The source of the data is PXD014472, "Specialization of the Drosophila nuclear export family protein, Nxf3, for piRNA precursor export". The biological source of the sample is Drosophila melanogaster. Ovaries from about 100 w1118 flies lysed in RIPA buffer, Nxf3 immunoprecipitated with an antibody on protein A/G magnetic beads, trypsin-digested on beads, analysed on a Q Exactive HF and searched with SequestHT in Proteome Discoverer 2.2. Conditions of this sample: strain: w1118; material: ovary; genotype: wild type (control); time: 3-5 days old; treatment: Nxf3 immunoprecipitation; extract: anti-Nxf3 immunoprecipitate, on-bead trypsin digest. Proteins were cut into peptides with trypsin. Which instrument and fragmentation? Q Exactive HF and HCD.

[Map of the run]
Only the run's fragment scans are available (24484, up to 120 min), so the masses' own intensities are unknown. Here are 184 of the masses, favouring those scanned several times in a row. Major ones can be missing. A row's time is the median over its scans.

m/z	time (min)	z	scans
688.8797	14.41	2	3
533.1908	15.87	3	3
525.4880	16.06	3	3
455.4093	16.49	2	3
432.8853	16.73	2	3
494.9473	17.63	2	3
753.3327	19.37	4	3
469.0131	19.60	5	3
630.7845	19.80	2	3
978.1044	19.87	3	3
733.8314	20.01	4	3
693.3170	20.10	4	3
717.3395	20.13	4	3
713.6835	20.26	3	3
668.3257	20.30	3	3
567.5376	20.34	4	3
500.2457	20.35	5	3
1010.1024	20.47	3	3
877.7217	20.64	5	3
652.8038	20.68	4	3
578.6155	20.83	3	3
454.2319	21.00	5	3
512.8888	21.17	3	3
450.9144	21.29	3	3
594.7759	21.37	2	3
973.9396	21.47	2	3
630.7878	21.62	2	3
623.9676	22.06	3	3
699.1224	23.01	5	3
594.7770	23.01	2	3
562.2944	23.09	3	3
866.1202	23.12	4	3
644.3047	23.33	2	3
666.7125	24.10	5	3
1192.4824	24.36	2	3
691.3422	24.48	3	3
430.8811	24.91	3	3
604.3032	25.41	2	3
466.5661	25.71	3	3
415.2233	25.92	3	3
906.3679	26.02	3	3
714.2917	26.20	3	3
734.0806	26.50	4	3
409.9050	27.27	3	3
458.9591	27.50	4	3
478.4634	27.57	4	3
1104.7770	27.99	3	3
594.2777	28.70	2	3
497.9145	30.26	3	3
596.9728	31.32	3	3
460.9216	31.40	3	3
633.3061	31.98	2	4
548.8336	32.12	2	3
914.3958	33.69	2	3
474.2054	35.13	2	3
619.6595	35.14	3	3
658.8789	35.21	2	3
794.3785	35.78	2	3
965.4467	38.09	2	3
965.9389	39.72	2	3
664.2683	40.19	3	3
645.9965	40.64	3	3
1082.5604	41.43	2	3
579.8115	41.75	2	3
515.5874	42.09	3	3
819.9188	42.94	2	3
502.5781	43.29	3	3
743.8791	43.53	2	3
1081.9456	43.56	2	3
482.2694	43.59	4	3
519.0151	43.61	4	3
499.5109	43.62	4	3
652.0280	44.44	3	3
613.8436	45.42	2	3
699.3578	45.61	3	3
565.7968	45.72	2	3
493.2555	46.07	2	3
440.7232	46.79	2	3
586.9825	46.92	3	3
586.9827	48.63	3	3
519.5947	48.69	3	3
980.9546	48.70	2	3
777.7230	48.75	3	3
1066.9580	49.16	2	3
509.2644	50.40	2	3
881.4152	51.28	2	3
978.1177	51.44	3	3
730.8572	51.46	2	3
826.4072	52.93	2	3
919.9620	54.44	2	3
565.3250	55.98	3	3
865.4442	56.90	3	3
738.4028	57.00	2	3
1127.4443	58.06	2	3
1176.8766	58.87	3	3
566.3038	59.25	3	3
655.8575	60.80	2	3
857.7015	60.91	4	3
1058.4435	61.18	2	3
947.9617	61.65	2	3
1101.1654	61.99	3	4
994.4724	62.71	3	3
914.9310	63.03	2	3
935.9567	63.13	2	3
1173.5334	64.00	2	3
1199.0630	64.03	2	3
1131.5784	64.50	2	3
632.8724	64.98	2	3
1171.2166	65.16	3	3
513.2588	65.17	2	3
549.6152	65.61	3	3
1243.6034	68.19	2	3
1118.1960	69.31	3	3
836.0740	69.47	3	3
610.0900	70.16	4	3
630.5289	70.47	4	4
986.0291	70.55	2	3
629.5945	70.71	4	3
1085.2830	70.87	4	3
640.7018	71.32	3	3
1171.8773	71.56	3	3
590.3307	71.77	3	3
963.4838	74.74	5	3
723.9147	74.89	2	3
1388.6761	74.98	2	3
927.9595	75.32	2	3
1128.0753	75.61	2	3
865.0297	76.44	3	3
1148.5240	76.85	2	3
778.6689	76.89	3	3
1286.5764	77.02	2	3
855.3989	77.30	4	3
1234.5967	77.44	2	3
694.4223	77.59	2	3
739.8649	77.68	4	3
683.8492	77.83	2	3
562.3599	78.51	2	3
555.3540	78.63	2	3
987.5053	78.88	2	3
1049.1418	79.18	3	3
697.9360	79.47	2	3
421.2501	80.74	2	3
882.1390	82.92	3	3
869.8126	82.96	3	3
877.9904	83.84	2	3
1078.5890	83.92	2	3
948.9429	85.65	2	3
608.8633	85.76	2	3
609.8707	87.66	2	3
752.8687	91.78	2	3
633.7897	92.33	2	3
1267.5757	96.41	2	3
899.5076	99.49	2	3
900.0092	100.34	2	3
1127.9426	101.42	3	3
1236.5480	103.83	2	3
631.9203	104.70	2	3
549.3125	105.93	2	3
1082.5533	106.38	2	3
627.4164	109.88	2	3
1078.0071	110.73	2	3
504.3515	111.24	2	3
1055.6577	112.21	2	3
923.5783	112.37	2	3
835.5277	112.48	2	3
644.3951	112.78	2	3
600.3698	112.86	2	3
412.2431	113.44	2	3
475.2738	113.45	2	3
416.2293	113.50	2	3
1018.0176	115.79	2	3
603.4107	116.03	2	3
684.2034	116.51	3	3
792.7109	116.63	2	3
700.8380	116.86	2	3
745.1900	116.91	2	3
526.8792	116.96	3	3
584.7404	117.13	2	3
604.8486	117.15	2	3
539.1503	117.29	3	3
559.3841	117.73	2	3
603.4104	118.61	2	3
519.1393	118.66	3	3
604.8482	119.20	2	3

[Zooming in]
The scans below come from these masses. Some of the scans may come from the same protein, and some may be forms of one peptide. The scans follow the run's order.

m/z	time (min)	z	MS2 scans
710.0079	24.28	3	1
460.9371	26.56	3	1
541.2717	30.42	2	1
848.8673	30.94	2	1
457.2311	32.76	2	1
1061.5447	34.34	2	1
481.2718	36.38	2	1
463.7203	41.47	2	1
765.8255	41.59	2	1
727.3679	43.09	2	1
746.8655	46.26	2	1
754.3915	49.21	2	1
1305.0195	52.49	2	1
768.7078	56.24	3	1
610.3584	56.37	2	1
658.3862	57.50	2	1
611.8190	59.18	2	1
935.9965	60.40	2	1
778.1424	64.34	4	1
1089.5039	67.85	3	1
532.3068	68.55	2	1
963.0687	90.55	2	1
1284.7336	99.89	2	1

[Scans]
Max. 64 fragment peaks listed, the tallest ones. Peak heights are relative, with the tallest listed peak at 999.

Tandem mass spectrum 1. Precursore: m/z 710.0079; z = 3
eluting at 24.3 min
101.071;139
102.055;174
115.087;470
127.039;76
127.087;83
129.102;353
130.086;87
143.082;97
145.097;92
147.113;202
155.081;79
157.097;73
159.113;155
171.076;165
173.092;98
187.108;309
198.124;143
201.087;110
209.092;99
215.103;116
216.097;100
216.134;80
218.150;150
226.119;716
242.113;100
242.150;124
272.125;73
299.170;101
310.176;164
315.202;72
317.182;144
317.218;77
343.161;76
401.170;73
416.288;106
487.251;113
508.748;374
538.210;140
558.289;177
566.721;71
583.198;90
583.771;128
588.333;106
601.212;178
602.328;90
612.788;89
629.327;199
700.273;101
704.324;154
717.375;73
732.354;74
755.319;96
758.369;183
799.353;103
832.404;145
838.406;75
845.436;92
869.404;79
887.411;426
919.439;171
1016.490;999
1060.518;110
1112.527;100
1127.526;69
Assignments: 147.113: y1 +K | 218.150: y2 +A | 317.218: y3 +V | 159.113: y3(2+) | 416.288: y4 +V | 588.333: y6 +GD | 717.375: y7 +E | 832.404: y8 +D | 919.439: y9 +S | 1016.490: y10 +P | 508.748: y10(2+) | 216.134: b2 +SK | 173.092: b3(2+) +E | 487.251: b5 +AA | 558.289: b6 +A | 629.327: b7 +A | 758.369: b8 +E | 887.411: b9 +E | 1112.527: b11 +PQ | 799.353: b16(2+) | 129.102: y1-18 | 130.086: y1-17 | 1127.526: y11-17 | 612.788: y12-17(2+) | 198.124: b2-18 | 869.404: b9-18 | 317.182: a3 | 115.087: internal-AA-28 | 143.082: internal-AA | 187.108: internal-DV-28 | 201.087: internal-EA | 215.103: internal-DV | 226.119: internal-PQ | 272.125: internal-EAA | 343.161: internal-EAAA | 401.170: internal-AAEE | 601.212: internal-PSDEGD | 101.071: imm(Q) | 102.055: imm(E)
Rank 1: SKEAAAAEEPQPSDEGDVVAK
Conf.: high

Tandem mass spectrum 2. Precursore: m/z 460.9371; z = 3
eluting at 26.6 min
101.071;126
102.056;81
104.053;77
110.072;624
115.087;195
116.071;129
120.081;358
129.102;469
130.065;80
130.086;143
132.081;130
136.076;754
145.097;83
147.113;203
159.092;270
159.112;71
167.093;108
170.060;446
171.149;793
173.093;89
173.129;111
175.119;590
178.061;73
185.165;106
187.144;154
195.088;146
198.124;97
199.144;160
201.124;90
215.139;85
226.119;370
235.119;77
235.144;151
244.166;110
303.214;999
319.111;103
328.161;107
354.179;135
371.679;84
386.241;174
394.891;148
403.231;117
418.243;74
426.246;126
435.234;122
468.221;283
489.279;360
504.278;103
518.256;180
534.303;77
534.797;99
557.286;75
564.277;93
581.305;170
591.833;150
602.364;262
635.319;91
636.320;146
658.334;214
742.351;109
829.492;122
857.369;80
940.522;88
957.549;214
Assignments: 175.119: y1 +R | 303.214: y2 +K | 418.243: y3 +D | 489.279: y4 +A | 602.364: y5 +L | 829.492: y7 +NL | 957.549: y8 +Q | 591.833: y10(2+) +PQ | 394.891: y10(3+) | 199.144: b2 +VV | 940.522: y8-17 | 534.797: y9-17(2+) | 534.303: b5-18 | 171.149: a2 | 354.179: internal-PQQ | 468.221: internal-PQQN | 581.305: internal-PQQNL | 101.071: imm(Q)
Rank 1: VVPQQNLLADKR
Conf.: high

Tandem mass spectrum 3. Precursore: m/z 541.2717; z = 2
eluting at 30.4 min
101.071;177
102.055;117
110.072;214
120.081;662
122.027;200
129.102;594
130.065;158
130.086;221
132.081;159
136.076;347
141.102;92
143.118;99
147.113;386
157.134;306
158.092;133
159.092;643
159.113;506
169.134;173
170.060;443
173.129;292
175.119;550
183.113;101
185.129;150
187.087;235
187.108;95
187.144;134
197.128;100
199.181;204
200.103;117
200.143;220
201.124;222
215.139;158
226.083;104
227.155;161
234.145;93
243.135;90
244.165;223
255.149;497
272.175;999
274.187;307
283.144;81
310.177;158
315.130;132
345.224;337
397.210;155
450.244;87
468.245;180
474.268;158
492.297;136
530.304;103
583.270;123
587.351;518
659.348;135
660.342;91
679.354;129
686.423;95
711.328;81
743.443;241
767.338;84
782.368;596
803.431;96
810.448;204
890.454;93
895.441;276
Assignments: 147.113: y1 +K | 310.177: y2 +Y | 397.210: y3 +S | 468.245: y4 +A | 583.270: y5 +D | 711.328: y6 +Q | 782.368: y7 +A | 895.441: y8 +I | 129.102: y1-18 | 130.086: y1-17 | 272.175: a2 | 315.130: internal-AQD | 101.071: imm(Q) | 136.076: imm(Y) | 159.092: imm(W)
Rank 1: WIAQDASYK
Conf.: high

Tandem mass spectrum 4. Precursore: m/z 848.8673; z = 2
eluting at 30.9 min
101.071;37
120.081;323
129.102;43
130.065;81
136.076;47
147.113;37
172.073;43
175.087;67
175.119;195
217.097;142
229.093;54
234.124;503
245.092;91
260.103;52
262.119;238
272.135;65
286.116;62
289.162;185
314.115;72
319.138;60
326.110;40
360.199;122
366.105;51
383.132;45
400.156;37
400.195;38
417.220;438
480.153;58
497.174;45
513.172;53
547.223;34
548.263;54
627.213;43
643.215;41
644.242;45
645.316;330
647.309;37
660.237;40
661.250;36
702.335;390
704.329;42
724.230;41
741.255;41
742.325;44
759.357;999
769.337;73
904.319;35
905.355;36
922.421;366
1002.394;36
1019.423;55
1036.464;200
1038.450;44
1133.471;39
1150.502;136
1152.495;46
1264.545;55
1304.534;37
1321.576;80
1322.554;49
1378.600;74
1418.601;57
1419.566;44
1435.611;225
Assignments: 175.119: y1 +R | 289.162: y2 +N | 360.199: y3 +A | 417.220: y4 +G | 548.263: y5 +M | 645.316: y6 +P | 702.335: y7 +G | 759.357: y8 +G | 922.421: y9 +Y | 1036.464: y10 +N | 1150.502: y11 +N | 1264.545: y12 +N | 1321.576: y13 +G | 1378.600: y14 +G | 1435.611: y15 +G | 262.119: b2 +NF | 319.138: b3 +G | 547.223: b6 +GGN | 272.135: y2-17 | 400.195: y4-17 | 742.325: y8-17 | 1133.471: y11-17 | 1304.534: y13-17 | 245.092: b2-17 | 644.242: b7-17 | 234.124: a2 | 172.073: internal-GN | 229.093: internal-NN | 286.116: internal-GNN | 400.156: internal-GNNN | 120.081: imm(F) | 136.076: imm(Y)
Rank 1: NFGGGNNNYGGPMGANR
Conf.: high

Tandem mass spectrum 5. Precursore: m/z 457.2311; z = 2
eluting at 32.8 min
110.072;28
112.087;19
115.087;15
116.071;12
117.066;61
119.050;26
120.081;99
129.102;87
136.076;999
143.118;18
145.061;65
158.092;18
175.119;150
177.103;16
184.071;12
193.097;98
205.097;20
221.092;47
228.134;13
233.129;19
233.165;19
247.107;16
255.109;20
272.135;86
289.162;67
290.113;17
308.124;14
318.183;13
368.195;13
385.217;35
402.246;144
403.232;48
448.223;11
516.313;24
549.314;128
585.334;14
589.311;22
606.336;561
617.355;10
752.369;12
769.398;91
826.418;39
Assignments: 175.119: y1 +R | 289.162: y2 +N | 402.246: y3 +I | 549.314: y4 +F | 606.336: y5 +G | 769.398: y6 +Y | 826.418: y7 +G | 145.061: b2 +SG | 308.124: b3 +Y | 158.092: y1-17 | 272.135: y2-17 | 385.217: y3-17 | 589.311: y5-17 | 752.369: y6-17 | 290.113: b3-18 | 117.066: a2 | 448.223: prec-18(2+) | 177.103: internal-GF-28 | 193.097: internal-GY-28 | 205.097: internal-GF | 221.092: internal-GY | 228.134: internal-IN | 318.183: internal-GFI | 112.087: imm(R-17) | 120.081: imm(F) | 136.076: imm(Y)
Rank 1: SGYGFINR
Conf.: high

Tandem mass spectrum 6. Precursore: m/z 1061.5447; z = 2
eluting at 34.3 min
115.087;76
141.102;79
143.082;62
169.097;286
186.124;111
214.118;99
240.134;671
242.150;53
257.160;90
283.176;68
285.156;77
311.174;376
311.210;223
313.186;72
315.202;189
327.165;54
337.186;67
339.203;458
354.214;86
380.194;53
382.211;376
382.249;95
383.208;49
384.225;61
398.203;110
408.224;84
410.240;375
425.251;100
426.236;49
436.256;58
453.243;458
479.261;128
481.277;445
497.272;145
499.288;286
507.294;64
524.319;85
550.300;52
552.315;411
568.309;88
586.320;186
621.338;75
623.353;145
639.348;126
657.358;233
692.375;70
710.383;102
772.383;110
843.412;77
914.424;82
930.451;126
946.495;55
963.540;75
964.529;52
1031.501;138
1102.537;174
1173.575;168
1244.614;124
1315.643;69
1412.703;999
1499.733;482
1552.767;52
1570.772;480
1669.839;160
Assignments: 315.202: y3 +PAK | 499.288: y5 +PS | 586.320: y6 +S | 657.358: y7 +A | 772.383: y8 +D | 930.451: y10 +SA | 1031.501: y11 +T | 1102.537: y12 +A | 1173.575: y13 +A | 1244.614: y14 +A | 1315.643: y15 +A | 1412.703: y16 +P | 1499.733: y17 +S | 1570.772: y18 +A | 1669.839: y19 +V | 143.082: b2 +AA | 214.118: b3 +A | 311.174: b4 +P | 382.211: b5 +A | 453.243: b6 +A | 552.315: b7 +V | 623.353: b8 +A | 710.383: b9 +S | 384.225: y4-18 | 481.277: y5-18 | 568.309: y6-18 | 639.348: y7-18 | 1552.767: y18-18 | 692.375: b9-18 | 115.087: a2 | 186.124: a3 | 283.176: a4 | 354.214: a5 | 425.251: a6 | 524.319: a7 | 141.102: internal-AP-28 | 169.097: internal-AP | 240.134: internal-AAP | 242.150: internal-AAV | 285.156: internal-AAAA | 313.186: internal-AAVA | 327.165: internal-ASPA | 339.203: internal-PAAV | 410.240: internal-PAAVA | 497.272: internal-PAAVAS
Rank 1: AAAPAAVASPAAAATSADASPSPAK
Conf.: high

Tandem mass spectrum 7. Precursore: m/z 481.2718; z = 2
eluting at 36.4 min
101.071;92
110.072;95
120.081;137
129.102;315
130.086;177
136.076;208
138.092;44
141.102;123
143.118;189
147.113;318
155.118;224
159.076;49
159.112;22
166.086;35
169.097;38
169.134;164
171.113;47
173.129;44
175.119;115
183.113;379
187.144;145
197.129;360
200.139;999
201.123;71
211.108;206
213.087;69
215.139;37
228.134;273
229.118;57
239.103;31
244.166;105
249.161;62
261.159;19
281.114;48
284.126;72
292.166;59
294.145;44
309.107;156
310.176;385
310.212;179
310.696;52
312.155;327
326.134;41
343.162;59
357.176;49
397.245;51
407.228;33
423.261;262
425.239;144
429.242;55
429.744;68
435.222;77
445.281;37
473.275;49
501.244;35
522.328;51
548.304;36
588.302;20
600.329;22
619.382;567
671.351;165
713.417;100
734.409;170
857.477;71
Assignments: 147.113: y1 +K | 310.176: y2 +Y | 423.261: y3 +I | 522.328: y4 +V | 619.382: y5 +P | 734.409: y6 +D | 228.134: b2 +NL | 343.162: b3 +D | 129.102: y1-18 | 130.086: y1-17 | 292.166: y2-18 | 211.108: b2-17 | 326.134: b3-17 | 200.139: a2 | 169.134: internal-PV-28 | 197.129: internal-PV | 201.123: internal-LD-28 | 213.087: internal-DP | 229.118: internal-LD | 310.212: internal-PVI | 312.155: internal-DPV | 425.239: internal-LDPV | 473.275: internal-PVIY | 136.076: imm(Y)
Rank 1: NLDPVIYK
Conf.: high

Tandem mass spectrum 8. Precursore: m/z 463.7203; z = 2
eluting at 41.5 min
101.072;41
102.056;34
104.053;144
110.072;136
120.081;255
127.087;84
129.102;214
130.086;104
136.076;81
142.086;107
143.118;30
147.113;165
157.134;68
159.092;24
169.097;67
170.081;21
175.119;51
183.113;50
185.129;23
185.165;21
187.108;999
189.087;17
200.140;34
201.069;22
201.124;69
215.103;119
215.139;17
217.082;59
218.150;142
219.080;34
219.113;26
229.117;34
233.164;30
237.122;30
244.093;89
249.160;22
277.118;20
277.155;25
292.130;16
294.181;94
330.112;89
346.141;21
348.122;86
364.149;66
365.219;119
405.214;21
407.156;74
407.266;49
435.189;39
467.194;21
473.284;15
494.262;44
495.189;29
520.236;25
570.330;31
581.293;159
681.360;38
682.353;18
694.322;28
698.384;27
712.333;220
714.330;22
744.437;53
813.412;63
Assignments: 147.113: y1 +K | 218.150: y2 +A | 365.219: y3 +F | 494.262: y4 +E | 581.293: y5 +S | 712.333: y6 +M | 215.103: b2 +DV | 346.141: b3 +M | 129.102: y1-18 | 130.086: y1-17 | 200.140: y2-18 | 201.124: y2-17 | 694.322: y6-18 | 187.108: a2 | 189.087: internal-SE-28 | 201.069: internal-MS-18 | 217.082: internal-SE | 219.080: internal-MS | 219.113: internal-FA | 277.118: internal-EF | 330.112: internal-MSE-18 | 348.122: internal-MSE | 364.149: internal-SEF | 435.189: internal-SEFA | 495.189: internal-MSEF | 102.056: imm(E) | 104.053: imm(M) | 120.081: imm(F)
Rank 1: DVMSEFAK
Conf.: high

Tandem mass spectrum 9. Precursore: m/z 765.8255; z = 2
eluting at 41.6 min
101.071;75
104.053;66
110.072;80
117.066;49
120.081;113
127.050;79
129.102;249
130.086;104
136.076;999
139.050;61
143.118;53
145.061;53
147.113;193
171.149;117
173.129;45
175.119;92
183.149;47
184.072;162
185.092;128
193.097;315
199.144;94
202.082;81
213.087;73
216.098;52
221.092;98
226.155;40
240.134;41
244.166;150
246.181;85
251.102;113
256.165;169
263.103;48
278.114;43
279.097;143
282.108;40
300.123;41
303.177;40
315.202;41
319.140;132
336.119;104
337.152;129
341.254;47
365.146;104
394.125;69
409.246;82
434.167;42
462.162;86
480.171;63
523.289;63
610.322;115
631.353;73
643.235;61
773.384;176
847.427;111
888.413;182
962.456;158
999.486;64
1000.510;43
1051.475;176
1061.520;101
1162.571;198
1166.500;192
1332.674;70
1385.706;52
Assignments: 147.113: y1 +K | 246.181: y2 +V | 409.246: y3 +Y | 523.289: y4 +N | 610.322: y5 +S | 773.384: y6 +Y | 888.413: y7 +D | 1051.475: y8 +Y | 1166.500: y9 +D | 145.061: b2 +GS | 202.082: b3 +G | 365.146: b4 +Y | 480.171: b5 +D | 643.235: b6 +Y | 129.102: y1-18 | 130.086: y1-17 | 127.050: b2-18 | 184.072: b3-18 | 462.162: b5-18 | 117.066: a2 | 337.152: a4 | 193.097: internal-GY-28 | 221.092: internal-GY | 251.102: internal-YS | 278.114: internal-NY | 279.097: internal-YD | 336.119: internal-GYD | 394.125: internal-DYD | 136.076: imm(Y)
Rank 1: GSGYDYDYSNYVK
Conf.: high

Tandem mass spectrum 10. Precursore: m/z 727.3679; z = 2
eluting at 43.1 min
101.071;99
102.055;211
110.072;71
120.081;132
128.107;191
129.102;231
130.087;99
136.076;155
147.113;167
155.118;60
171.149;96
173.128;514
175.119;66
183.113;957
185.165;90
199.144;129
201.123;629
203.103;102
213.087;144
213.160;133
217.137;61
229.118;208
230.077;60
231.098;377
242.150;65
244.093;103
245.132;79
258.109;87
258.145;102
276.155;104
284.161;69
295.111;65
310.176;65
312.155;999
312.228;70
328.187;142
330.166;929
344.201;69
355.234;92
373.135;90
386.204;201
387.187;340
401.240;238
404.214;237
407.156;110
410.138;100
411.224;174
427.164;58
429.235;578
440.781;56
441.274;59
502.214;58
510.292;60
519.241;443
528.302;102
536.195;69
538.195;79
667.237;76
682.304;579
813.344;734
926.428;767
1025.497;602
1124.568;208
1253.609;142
Assignments: 147.113: y1 +K | 276.155: y2 +E | 404.214: y3 +Q | 519.241: y4 +D | 682.304: y5 +Y | 813.344: y6 +M | 926.428: y7 +I | 1025.497: y8 +V | 1124.568: y9 +V | 1253.609: y10 +E | 201.123: b2 +VT | 330.166: b3 +E | 429.235: b4 +V | 528.302: b5 +V | 129.102: y1-18 | 130.087: y1-17 | 258.145: y2-18 | 386.204: y3-18 | 387.187: y3-17 | 502.214: y4-17 | 183.113: b2-18 | 312.155: b3-18 | 411.224: b4-18 | 510.292: b5-18 | 173.128: a2 | 401.240: a4 | 171.149: internal-VV-28 | 185.165: internal-VI-28 | 199.144: internal-VV | 203.103: internal-TE-28 | 213.087: internal-TE-18 | 213.160: internal-VI | 217.137: internal-IM-28 | 229.118: internal-EV | 231.098: internal-TE | 244.093: internal-DQ | 245.132: internal-IM | 258.109: internal-QE | 295.111: internal-MY | 310.176: internal-EVV-18 | 312.228: internal-VVI | 328.187: internal-EVV | 344.201: internal-VIM | 373.135: internal-DQE | 407.156: internal-YDQ | 410.138: internal-MYD | 441.274: internal-EVVI | 536.195: internal-YDQE | 538.195: internal-MYDQ | 101.071: imm(Q) | 102.055: imm(E) | 136.076: imm(Y)
Rank 1: VTEVVIMYDQEK
Conf.: high

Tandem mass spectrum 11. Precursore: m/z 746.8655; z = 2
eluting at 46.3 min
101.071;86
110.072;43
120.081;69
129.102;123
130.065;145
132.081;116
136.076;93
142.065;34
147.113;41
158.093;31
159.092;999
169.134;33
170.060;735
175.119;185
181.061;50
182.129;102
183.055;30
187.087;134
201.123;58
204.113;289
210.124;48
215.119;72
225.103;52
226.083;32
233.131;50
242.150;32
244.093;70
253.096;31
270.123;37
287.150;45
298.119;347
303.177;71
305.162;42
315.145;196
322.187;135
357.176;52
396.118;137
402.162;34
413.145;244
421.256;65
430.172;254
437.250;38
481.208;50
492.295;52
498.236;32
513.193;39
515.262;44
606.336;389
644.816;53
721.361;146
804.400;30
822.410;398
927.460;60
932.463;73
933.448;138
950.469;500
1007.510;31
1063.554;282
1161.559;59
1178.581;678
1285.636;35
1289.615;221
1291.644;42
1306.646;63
Assignments: 175.119: y1 +R | 322.187: y2 +F | 421.256: y3 +V | 492.295: y4 +A | 606.336: y5 +N | 721.361: y6 +D | 822.410: y7 +T | 950.469: y8 +Q | 1063.554: y9 +I | 1178.581: y10 +D | 1306.646: y11 +Q | 315.145: b2 +WQ | 430.172: b3 +D | 158.093: y1-17 | 305.162: y2-17 | 804.400: y7-18 | 932.463: y8-18 | 933.448: y8-17 | 1161.559: y10-17 | 1289.615: y11-17 | 644.816: y11-18(2+) | 298.119: b2-17 | 413.145: b3-17 | 287.150: a2 | 242.150: internal-IQ | 244.093: internal-QD | 357.176: internal-QDI | 402.162: internal-TDNA | 101.071: imm(Q) | 120.081: imm(F) | 159.092: imm(W)
Rank 1: WQDIQTDNAVFR
Conf.: high

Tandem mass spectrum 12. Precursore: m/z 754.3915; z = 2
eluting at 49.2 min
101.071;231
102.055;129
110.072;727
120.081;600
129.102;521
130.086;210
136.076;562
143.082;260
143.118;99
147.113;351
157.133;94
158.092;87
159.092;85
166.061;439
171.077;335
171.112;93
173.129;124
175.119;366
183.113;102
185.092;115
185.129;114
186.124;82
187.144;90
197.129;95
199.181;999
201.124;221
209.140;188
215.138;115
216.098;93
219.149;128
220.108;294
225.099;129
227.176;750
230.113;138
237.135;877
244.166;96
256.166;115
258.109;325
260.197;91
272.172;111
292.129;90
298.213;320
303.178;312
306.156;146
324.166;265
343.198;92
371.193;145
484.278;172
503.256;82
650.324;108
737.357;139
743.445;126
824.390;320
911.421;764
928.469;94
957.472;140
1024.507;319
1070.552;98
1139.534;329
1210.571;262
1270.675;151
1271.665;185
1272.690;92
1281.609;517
Assignments: 175.119: y1 +R | 303.178: y2 +Q | 503.256: y4 +AE | 650.324: y5 +F | 737.357: y6 +S | 824.390: y7 +S | 911.421: y8 +S | 1024.507: y9 +I | 1139.534: y10 +D | 1210.571: y11 +A | 1281.609: y12 +A | 227.176: b2 +LI | 298.213: b3 +A | 484.278: b5 +AD | 158.092: y1-17 | 199.181: a2 | 143.082: internal-AA | 157.133: internal-IA-28 | 173.129: internal-IS-28 | 183.113: internal-IS-18 | 185.129: internal-IA | 201.124: internal-IS | 230.113: internal-EQ-28 | 256.166: internal-IAA | 258.109: internal-EQ | 371.193: internal-IAAD | 101.071: imm(Q) | 102.055: imm(E) | 120.081: imm(F)
Rank 1: LIAADISSSFAEQR
Conf.: high

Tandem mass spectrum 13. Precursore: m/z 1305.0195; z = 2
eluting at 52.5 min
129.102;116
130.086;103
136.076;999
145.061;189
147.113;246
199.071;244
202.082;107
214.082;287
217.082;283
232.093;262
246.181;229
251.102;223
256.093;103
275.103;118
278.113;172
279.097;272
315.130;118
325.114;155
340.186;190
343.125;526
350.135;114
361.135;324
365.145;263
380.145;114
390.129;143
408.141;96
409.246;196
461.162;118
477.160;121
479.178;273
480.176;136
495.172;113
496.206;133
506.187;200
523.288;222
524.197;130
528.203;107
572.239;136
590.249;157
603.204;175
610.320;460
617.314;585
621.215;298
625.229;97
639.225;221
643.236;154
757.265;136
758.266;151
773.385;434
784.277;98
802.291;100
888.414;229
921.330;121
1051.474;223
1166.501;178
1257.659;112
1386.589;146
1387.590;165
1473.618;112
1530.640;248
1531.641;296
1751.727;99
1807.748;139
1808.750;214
Compared with scan 9, this peptide measures about 1078.39 Da heavier. Shared peaks include that scan's y2, y3, y4, y5, y6, y7, y8 and y9.
Assignments: 147.113: y1 +K | 246.181: y2 +V | 409.246: y3 +Y | 523.288: y4 +N | 610.320: y5 +S | 773.385: y6 +Y | 888.414: y7 +D | 1051.474: y8 +Y | 1166.501: y9 +D | 1386.589: y11 +GY | 1473.618: y12 +S | 1530.640: y13 +G | 1807.748: y16 +GGY | 145.061: b2 +SG | 232.093: b3 +S | 361.135: b4 +E | 524.197: b5 +Y | 639.225: b6 +D | 802.291: b7 +Y | 129.102: y1-18 | 130.086: y1-17 | 214.082: b3-18 | 343.125: b4-18 | 506.187: b5-18 | 621.215: b6-18 | 784.277: b7-18 | 496.206: a5 | 199.071: internal-SE-18 | 202.082: internal-SN | 217.082: internal-SE | 251.102: internal-YS | 278.113: internal-NY | 279.097: internal-YD | 365.145: internal-YSN | 380.145: internal-SEY | 390.129: internal-EYD-18 | 408.141: internal-EYD | 480.176: internal-DYSN | 495.172: internal-SEYD | 136.076: imm(Y) | 1387.590: y11 isotope | 1531.641: y13 isotope | 1808.750: y16 isotope
Rank 1: SGSEYDYGGYGSGYDYDYSNYVK
Conf.: high

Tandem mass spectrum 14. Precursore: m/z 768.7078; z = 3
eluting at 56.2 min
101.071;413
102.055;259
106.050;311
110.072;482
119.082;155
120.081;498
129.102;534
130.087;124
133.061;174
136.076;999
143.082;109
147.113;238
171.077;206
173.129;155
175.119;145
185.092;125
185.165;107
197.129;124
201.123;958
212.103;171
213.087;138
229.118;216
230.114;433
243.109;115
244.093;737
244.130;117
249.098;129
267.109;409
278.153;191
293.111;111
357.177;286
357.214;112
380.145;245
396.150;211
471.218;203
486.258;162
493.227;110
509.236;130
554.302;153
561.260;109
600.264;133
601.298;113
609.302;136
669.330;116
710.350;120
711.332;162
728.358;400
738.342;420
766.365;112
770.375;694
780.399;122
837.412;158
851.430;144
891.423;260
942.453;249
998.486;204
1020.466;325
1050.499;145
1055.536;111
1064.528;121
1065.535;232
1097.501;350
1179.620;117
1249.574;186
Assignments: 106.050: y1 +S | 471.218: y4 +HEV | 600.264: y5 +E | 357.177: y6(2+) +I | 942.453: y8 +TQ | 1055.536: y9 +I | 244.130: b2 +KD | 357.214: b3 +I | 486.258: b4 +E | 728.358: b6 +NQ | 891.423: b7 +Y | 1020.466: b8 +E | 561.260: b9(2+) +T | 1249.574: b10 +Q | 1050.499: b17(2+) | 710.350: b6-18 | 711.332: b6-17 | 396.150: internal-EHE | 509.236: internal-IEHE | 101.071: imm(Q) | 102.055: imm(E) | 110.072: imm(H) | 136.076: imm(Y)
Rank 1: KDIENQYETQITQIEHEVS
Conf.: high

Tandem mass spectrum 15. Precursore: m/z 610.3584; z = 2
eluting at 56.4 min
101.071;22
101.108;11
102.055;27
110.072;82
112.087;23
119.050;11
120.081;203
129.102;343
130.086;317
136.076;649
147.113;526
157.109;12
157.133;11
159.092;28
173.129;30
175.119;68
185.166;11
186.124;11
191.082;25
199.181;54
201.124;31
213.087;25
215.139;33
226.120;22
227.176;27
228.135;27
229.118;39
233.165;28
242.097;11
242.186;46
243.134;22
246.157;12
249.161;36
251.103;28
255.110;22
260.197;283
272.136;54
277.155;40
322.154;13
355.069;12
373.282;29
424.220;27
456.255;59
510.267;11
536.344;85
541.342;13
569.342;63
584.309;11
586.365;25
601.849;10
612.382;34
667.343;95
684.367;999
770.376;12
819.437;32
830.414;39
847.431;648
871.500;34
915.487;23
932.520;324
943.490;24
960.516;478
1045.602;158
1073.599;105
Assignments: 147.113: y1 +K | 260.197: y2 +I | 373.282: y3 +L | 536.344: y4 +Y | 272.136: b2 +RD | 456.255: b4 +AL | 569.342: b5 +L | 684.367: b6 +D | 847.431: b7 +Y | 424.220: b7(2+) | 960.516: b8 +L | 1073.599: b9 +I | 129.102: y1-18 | 130.086: y1-17 | 242.186: y2-18 | 1045.602: y9-18 | 255.110: b2-17 | 667.343: b6-17 | 943.490: b8-17 | 541.342: a5 | 819.437: a7 | 932.520: a8 | 199.181: internal-LL-28 | 201.124: internal-LD-28 | 227.176: internal-LL | 229.118: internal-LD | 249.161: internal-YL-28 | 277.155: internal-YL | 101.108: imm(K) | 112.087: imm(R-17) | 136.076: imm(Y)
Rank 1: RDALLDYLIK
Conf.: high

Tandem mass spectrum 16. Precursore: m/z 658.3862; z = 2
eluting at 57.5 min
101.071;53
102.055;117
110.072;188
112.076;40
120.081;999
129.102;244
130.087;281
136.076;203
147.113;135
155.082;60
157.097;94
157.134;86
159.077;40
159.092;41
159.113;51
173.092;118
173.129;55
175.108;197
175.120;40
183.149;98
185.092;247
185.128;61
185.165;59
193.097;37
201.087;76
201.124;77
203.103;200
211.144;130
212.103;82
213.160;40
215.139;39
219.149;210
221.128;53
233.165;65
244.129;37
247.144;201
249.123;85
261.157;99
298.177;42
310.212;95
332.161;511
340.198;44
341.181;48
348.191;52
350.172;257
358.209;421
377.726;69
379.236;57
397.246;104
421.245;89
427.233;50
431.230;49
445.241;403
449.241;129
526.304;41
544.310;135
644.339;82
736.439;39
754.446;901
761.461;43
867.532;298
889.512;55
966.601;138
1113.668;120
Assignments: 147.113: y1 +K | 261.157: y2 +N | 358.209: y3 +P | 445.241: y4 +S | 544.310: y5 +V | 754.446: y7 +PL | 377.726: y7(2+) | 867.532: y8 +L | 966.601: y9 +V | 1113.668: y10 +F | 203.103: b2 +TT | 350.172: b3 +F | 449.241: b4 +V | 129.102: y1-18 | 130.087: y1-17 | 244.129: y2-17 | 340.198: y3-18 | 341.181: y3-17 | 427.233: y4-18 | 526.304: y5-18 | 736.439: y7-18 | 185.092: b2-18 | 332.161: b3-18 | 431.230: b4-18 | 175.108: a2 | 421.245: a4 | 183.149: internal-LP-28 | 185.165: internal-VL-28 | 211.144: internal-LP | 212.103: internal-PN | 213.160: internal-VL | 219.149: internal-FV-28 | 221.128: internal-TF-28 | 247.144: internal-FV | 249.123: internal-TF | 310.212: internal-VLP | 348.191: internal-TFV | 397.246: internal-PLVS | 120.081: imm(F)
Rank 1: TTFVLPLVSPNK
Conf.: high

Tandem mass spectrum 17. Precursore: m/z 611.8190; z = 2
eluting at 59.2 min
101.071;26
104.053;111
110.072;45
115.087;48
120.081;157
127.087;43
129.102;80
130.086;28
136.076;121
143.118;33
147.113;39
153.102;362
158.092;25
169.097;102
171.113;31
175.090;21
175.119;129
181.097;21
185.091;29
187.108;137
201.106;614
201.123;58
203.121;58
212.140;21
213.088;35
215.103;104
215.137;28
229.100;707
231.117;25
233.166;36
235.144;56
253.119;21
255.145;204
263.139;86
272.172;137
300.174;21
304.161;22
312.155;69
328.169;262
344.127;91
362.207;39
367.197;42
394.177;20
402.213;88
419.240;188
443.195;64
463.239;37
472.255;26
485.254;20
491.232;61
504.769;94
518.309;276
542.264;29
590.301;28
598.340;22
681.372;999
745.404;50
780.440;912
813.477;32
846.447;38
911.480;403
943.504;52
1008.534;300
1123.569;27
Assignments: 175.119: y1 +R | 272.172: y2 +P | 419.240: y3 +F | 518.309: y4 +V | 681.372: y5 +Y | 780.440: y6 +V | 911.480: y7 +M | 1008.534: y8 +P | 504.769: y8(2+) | 1123.569: y9 +D | 215.103: b2 +VD | 312.155: b3 +P | 443.195: b4 +M | 542.264: b5 +V | 158.092: y1-17 | 255.145: y2-17 | 402.213: y3-17 | 187.108: a2 | 185.091: internal-DP-28 | 201.106: internal-PM-28 | 203.121: internal-MV-28 | 213.088: internal-DP | 229.100: internal-PM | 231.117: internal-MV | 235.144: internal-VY-28 | 263.139: internal-VY | 328.169: internal-PMV | 344.127: internal-DPM | 362.207: internal-VYV | 394.177: internal-MVY | 491.232: internal-PMVY | 590.301: internal-PMVYV | 104.053: imm(M) | 120.081: imm(F) | 136.076: imm(Y)
Rank 1: VDPMVYVFPR
Conf.: high

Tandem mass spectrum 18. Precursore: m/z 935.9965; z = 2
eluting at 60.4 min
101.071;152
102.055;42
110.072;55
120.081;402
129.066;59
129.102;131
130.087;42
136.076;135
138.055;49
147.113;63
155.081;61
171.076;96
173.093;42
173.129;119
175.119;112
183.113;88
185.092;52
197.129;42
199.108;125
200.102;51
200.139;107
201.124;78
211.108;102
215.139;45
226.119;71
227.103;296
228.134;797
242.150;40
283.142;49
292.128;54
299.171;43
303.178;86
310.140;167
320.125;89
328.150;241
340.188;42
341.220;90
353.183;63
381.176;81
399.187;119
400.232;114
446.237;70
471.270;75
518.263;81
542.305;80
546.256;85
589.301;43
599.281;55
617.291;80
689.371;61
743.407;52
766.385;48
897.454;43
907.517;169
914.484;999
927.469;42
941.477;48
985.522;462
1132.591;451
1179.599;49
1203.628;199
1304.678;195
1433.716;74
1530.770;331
Assignments: 175.119: y1 +R | 400.232: y4 +GPA | 471.270: y5 +A | 542.305: y6 +A | 689.371: y7 +F | 914.484: y9 +PQ | 985.522: y10 +A | 1132.591: y11 +F | 1203.628: y12 +A | 1304.678: y13 +T | 1433.716: y14 +E | 1530.770: y15 +P | 228.134: b2 +LN | 341.220: b3 +L | 897.454: y9-17 | 211.108: b2-17 | 200.139: a2 | 129.066: internal-AG | 155.081: internal-GP | 173.093: internal-TA | 199.108: internal-PE-28 | 200.102: internal-AAG | 226.119: internal-PQ | 227.103: internal-PE | 310.140: internal-PET-18 | 328.150: internal-PET | 340.188: internal-LPE | 399.187: internal-PETA | 546.256: internal-PETAF | 617.291: internal-PETAFA | 101.071: imm(Q) | 102.055: imm(E) | 120.081: imm(F)
Rank 1: LNLPETAFAPQFAAGPAR
Conf.: high

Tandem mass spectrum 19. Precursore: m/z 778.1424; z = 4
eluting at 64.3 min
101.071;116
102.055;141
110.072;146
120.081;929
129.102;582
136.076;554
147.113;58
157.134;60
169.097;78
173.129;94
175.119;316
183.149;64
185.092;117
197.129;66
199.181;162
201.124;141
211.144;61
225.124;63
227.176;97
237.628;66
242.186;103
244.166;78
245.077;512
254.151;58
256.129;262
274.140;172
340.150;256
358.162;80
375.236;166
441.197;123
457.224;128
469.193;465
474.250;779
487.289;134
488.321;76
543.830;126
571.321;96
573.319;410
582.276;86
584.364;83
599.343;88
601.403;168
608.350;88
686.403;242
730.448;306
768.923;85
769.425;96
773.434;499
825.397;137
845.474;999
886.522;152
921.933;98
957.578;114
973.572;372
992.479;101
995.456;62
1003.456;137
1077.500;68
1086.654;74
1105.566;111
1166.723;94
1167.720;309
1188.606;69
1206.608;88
Assignments: none made
Rank 1: no reliable match

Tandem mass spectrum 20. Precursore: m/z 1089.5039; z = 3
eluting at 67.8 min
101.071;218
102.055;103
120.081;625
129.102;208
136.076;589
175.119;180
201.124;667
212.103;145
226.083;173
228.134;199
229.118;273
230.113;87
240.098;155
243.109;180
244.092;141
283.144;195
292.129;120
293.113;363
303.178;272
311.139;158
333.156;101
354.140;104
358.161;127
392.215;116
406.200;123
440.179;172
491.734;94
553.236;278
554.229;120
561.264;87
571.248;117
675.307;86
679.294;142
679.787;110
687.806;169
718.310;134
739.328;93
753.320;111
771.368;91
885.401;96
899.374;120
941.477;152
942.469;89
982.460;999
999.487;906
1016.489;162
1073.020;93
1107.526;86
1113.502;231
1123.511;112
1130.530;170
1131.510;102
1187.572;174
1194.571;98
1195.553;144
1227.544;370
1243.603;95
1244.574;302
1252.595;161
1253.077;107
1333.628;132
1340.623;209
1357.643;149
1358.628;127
Assignments: 392.215: y4 | 1107.526: y11 | 1194.571: y12 +S | 1073.020: y20(2+) | 1187.572: y22(2+) +TQ | 1333.628: y24(2+) +YE | 229.118: b2 +DI | 358.161: b3 +E | 129.102: y1-18 | 771.368: y15-18(2+) | 201.124: a2 | 101.071: imm(Q) | 102.055: imm(E) | 136.076: imm(Y)
Rank 1: DIEN(deam)QYETQITQ(deam)IEHEVSSSGQEVQSSAK
Conf.: very low
Lower-ranked matches: DIEN(deam)QYETQITQIEHEVSSSGQEVQ(deam)SSAK (very low); DIEN(deam)QYETQITQIEHEVSSSGQ(deam)EVQSSAK (very low)

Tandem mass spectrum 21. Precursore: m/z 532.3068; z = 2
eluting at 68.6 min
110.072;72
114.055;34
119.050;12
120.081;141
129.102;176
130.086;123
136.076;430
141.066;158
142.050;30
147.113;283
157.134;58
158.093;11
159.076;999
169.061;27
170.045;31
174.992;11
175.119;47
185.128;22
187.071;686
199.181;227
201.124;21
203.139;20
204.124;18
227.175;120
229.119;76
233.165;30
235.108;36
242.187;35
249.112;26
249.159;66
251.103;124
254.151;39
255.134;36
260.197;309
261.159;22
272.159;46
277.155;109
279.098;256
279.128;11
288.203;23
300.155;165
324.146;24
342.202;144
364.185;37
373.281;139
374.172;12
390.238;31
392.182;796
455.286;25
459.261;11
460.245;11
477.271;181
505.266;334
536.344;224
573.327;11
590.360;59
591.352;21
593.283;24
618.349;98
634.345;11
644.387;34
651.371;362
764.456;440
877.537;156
Relative to scan 15, the neutral mass is about 156.10 Da lighter. Shared peaks include that scan's y1, y2, y3 and y4. Shifted by that mass: that scan's b4 to 300.155 (b3 here).
Assignments: 147.113: y1 +K | 260.197: y2 +I | 373.281: y3 +L | 536.344: y4 +Y | 651.371: y5 +D | 764.456: y6 +L | 877.537: y7 +L | 187.071: b2 +DA | 300.155: b3 +L | 129.102: y1-18 | 130.086: y1-17 | 242.187: y2-18 | 634.345: y5-17 | 169.061: b2-18 | 159.076: a2 | 272.159: a3 | 157.134: internal-AL-28 | 185.128: internal-AL | 199.181: internal-LL-28 | 201.124: internal-LD-28 | 227.175: internal-LL | 229.119: internal-LD | 249.159: internal-YL-28 | 251.103: internal-DY-28 | 277.155: internal-YL | 279.098: internal-DY | 342.202: internal-LLD | 390.238: internal-YLI | 392.182: internal-LDY | 505.266: internal-LLDY | 136.076: imm(Y)
Rank 1: DALLDYLIK
Conf.: high

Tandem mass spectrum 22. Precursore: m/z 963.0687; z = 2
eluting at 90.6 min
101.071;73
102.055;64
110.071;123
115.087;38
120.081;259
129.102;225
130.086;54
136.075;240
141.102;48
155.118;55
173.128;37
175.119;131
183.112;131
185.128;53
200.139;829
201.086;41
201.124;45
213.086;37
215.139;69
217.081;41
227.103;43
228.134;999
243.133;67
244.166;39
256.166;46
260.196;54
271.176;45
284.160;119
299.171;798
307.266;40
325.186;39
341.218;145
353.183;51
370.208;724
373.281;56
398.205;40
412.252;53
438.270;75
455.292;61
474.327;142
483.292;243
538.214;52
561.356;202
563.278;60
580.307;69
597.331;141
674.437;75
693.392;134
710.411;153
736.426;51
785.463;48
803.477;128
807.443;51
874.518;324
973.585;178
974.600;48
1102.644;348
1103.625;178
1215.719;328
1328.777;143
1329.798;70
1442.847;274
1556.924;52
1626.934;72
Assignments: 260.196: y2 +LK | 373.281: y3 +L | 474.327: y4 +T | 561.356: y5 +S | 674.437: y6 +L | 803.477: y7 +E | 874.518: y8 +A | 973.585: y9 +V | 1102.644: y10 +E | 1215.719: y11 +L | 1328.777: y12 +L | 1442.847: y13 +N | 228.134: b2 +NI | 299.171: b3 +A | 370.208: b4 +A | 483.292: b5 +L | 597.331: b6 +N | 710.411: b7 +L | 129.102: y1-18 | 130.086: y1-17 | 785.463: y7-18 | 353.183: b4-17 | 580.307: b6-17 | 693.392: b7-17 | 200.139: a2 | 271.176: a3 | 455.292: a5 | 173.128: internal-LS-28 | 183.112: internal-LS-18 | 185.128: internal-IA | 201.086: internal-AE | 201.124: internal-LS | 215.139: internal-TL | 243.133: internal-LE | 256.166: internal-IAA | 341.218: internal-LNL | 412.252: internal-ALNL | 102.055: imm(E)
Rank 1: NIAALNLLEVAELSTLLK
Conf.: high

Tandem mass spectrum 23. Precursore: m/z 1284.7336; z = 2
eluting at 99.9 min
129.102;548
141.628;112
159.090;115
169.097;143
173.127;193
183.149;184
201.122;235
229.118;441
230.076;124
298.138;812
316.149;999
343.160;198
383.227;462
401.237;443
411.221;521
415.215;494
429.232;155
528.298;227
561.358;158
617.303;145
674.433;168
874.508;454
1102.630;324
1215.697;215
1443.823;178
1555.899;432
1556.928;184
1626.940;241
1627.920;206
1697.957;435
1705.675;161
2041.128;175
Assignments: 561.358: y5 | 674.433: y6 +L | 874.508: y8 +AE | 1102.630: y10 +EV | 1215.697: y11 +L | 1443.823: y13 +N(deam)L | 1556.928: y14 +L | 1627.920: y15 +A | 229.118: b2 +LD | 316.149: b3 +S | 429.232: b4 +I | 528.298: b5 +V | 129.102: y1-18 | 298.138: b3-18 | 411.221: b4-18 | 201.122: a2 | 401.237: a4 | 415.215: internal-DSIV
Rank 1: LDSIVNNIAALN(deam)LLEVAELSTLLK isolated at M+1
Conf.: low
Lower-ranked matches: LDSIVNN(deam)IAALN(deam)LLEVAELSTLLK (very low); LDSIVN(deam)NIAALN(deam)LLEVAELSTLLK (very low)

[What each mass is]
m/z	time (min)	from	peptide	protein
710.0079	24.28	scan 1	SKEAAAAEEPQPSDEGDVVAK	pzg
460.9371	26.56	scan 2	VVPQQNLLADKR	Uncharacterized protein, isoform A (Q9VEC4)
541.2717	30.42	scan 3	WIAQDASYK	RpL15
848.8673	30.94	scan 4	NFGGGNNNYGGPMGANR	Pep
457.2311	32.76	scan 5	SGYGFINR	yps
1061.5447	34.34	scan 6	AAAPAAVASPAAAATSADASPSPAK	Pep
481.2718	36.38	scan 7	NLDPVIYK	ogre
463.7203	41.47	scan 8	DVMSEFAK	ogre
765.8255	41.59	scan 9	GSGYDYDYSNYVK	Hrb27C
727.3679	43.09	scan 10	VTEVVIMYDQEK	Hrb27C
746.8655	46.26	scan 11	WQDIQTDNAVFR	ogre
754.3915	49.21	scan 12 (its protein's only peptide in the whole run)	LIAADISSSFAEQR	LD37516p (Q9VC06) (rests on one peptide)
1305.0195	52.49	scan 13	SGSEYDYGGYGSGYDYDYSNYVK	Hrb27C
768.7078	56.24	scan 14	KDIENQYETQITQIEHEVS	KRT9 of Homo sapiens (or a close relative), a contaminant
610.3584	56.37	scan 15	RDALLDYLIK	ogre
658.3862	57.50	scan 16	TTFVLPLVSPNK	Uncharacterized protein, isoform A (Q9VEC4)
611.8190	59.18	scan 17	VDPMVYVFPR	ogre
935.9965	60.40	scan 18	LNLPETAFAPQFAAGPAR	mRpL12
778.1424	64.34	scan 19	unknown	-
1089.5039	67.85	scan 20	DIEN(deam)QYETQITQ(deam)IEHEVSSSGQEVQSSAK (only a guess)	KRT9 of Homo sapiens (or a close relative), a contaminant, if the peptide is right
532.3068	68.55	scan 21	DALLDYLIK	ogre
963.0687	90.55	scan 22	NIAALNLLEVAELSTLLK	mRpL12
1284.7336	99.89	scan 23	LDSIVNNIAALN(deam)LLEVAELSTLLK isolated at M+1 (modification uncertain)	mRpL12

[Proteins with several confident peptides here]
- Scans 2 and 16: 2 peptides of Uncharacterized protein, isoform A (Dmel\CG7208, Q9VEC4). These scans cover residues 193-204 and 361-372 of its 450 residues.
- Scans 4 and 6: 2 peptides of Zinc finger protein on ecdysone puffs (Pep, P41073). These scans cover residues 35-51 and 665-689 of its 716 residues.
- Scans 7, 8, 11, 15, 17 and 21: 6 peptides of Innexin inx1 (ogre, P27716). These scans cover residues 14-25, 159-168, 225-234 and 336-351 of its 362 residues.
- Scans 9, 10 and 13: 3 peptides of Heterogeneous nuclear ribonucleoprotein 27C (Hrb27C, P48809). These scans cover residues 122-133 and 368-390 of its 421 residues.
- Scans 18, 22 and 23: 3 peptides of GM03767p (mRpL12, Q9VSR5). These scans cover residues 52-75 and 78-95 of its 182 residues.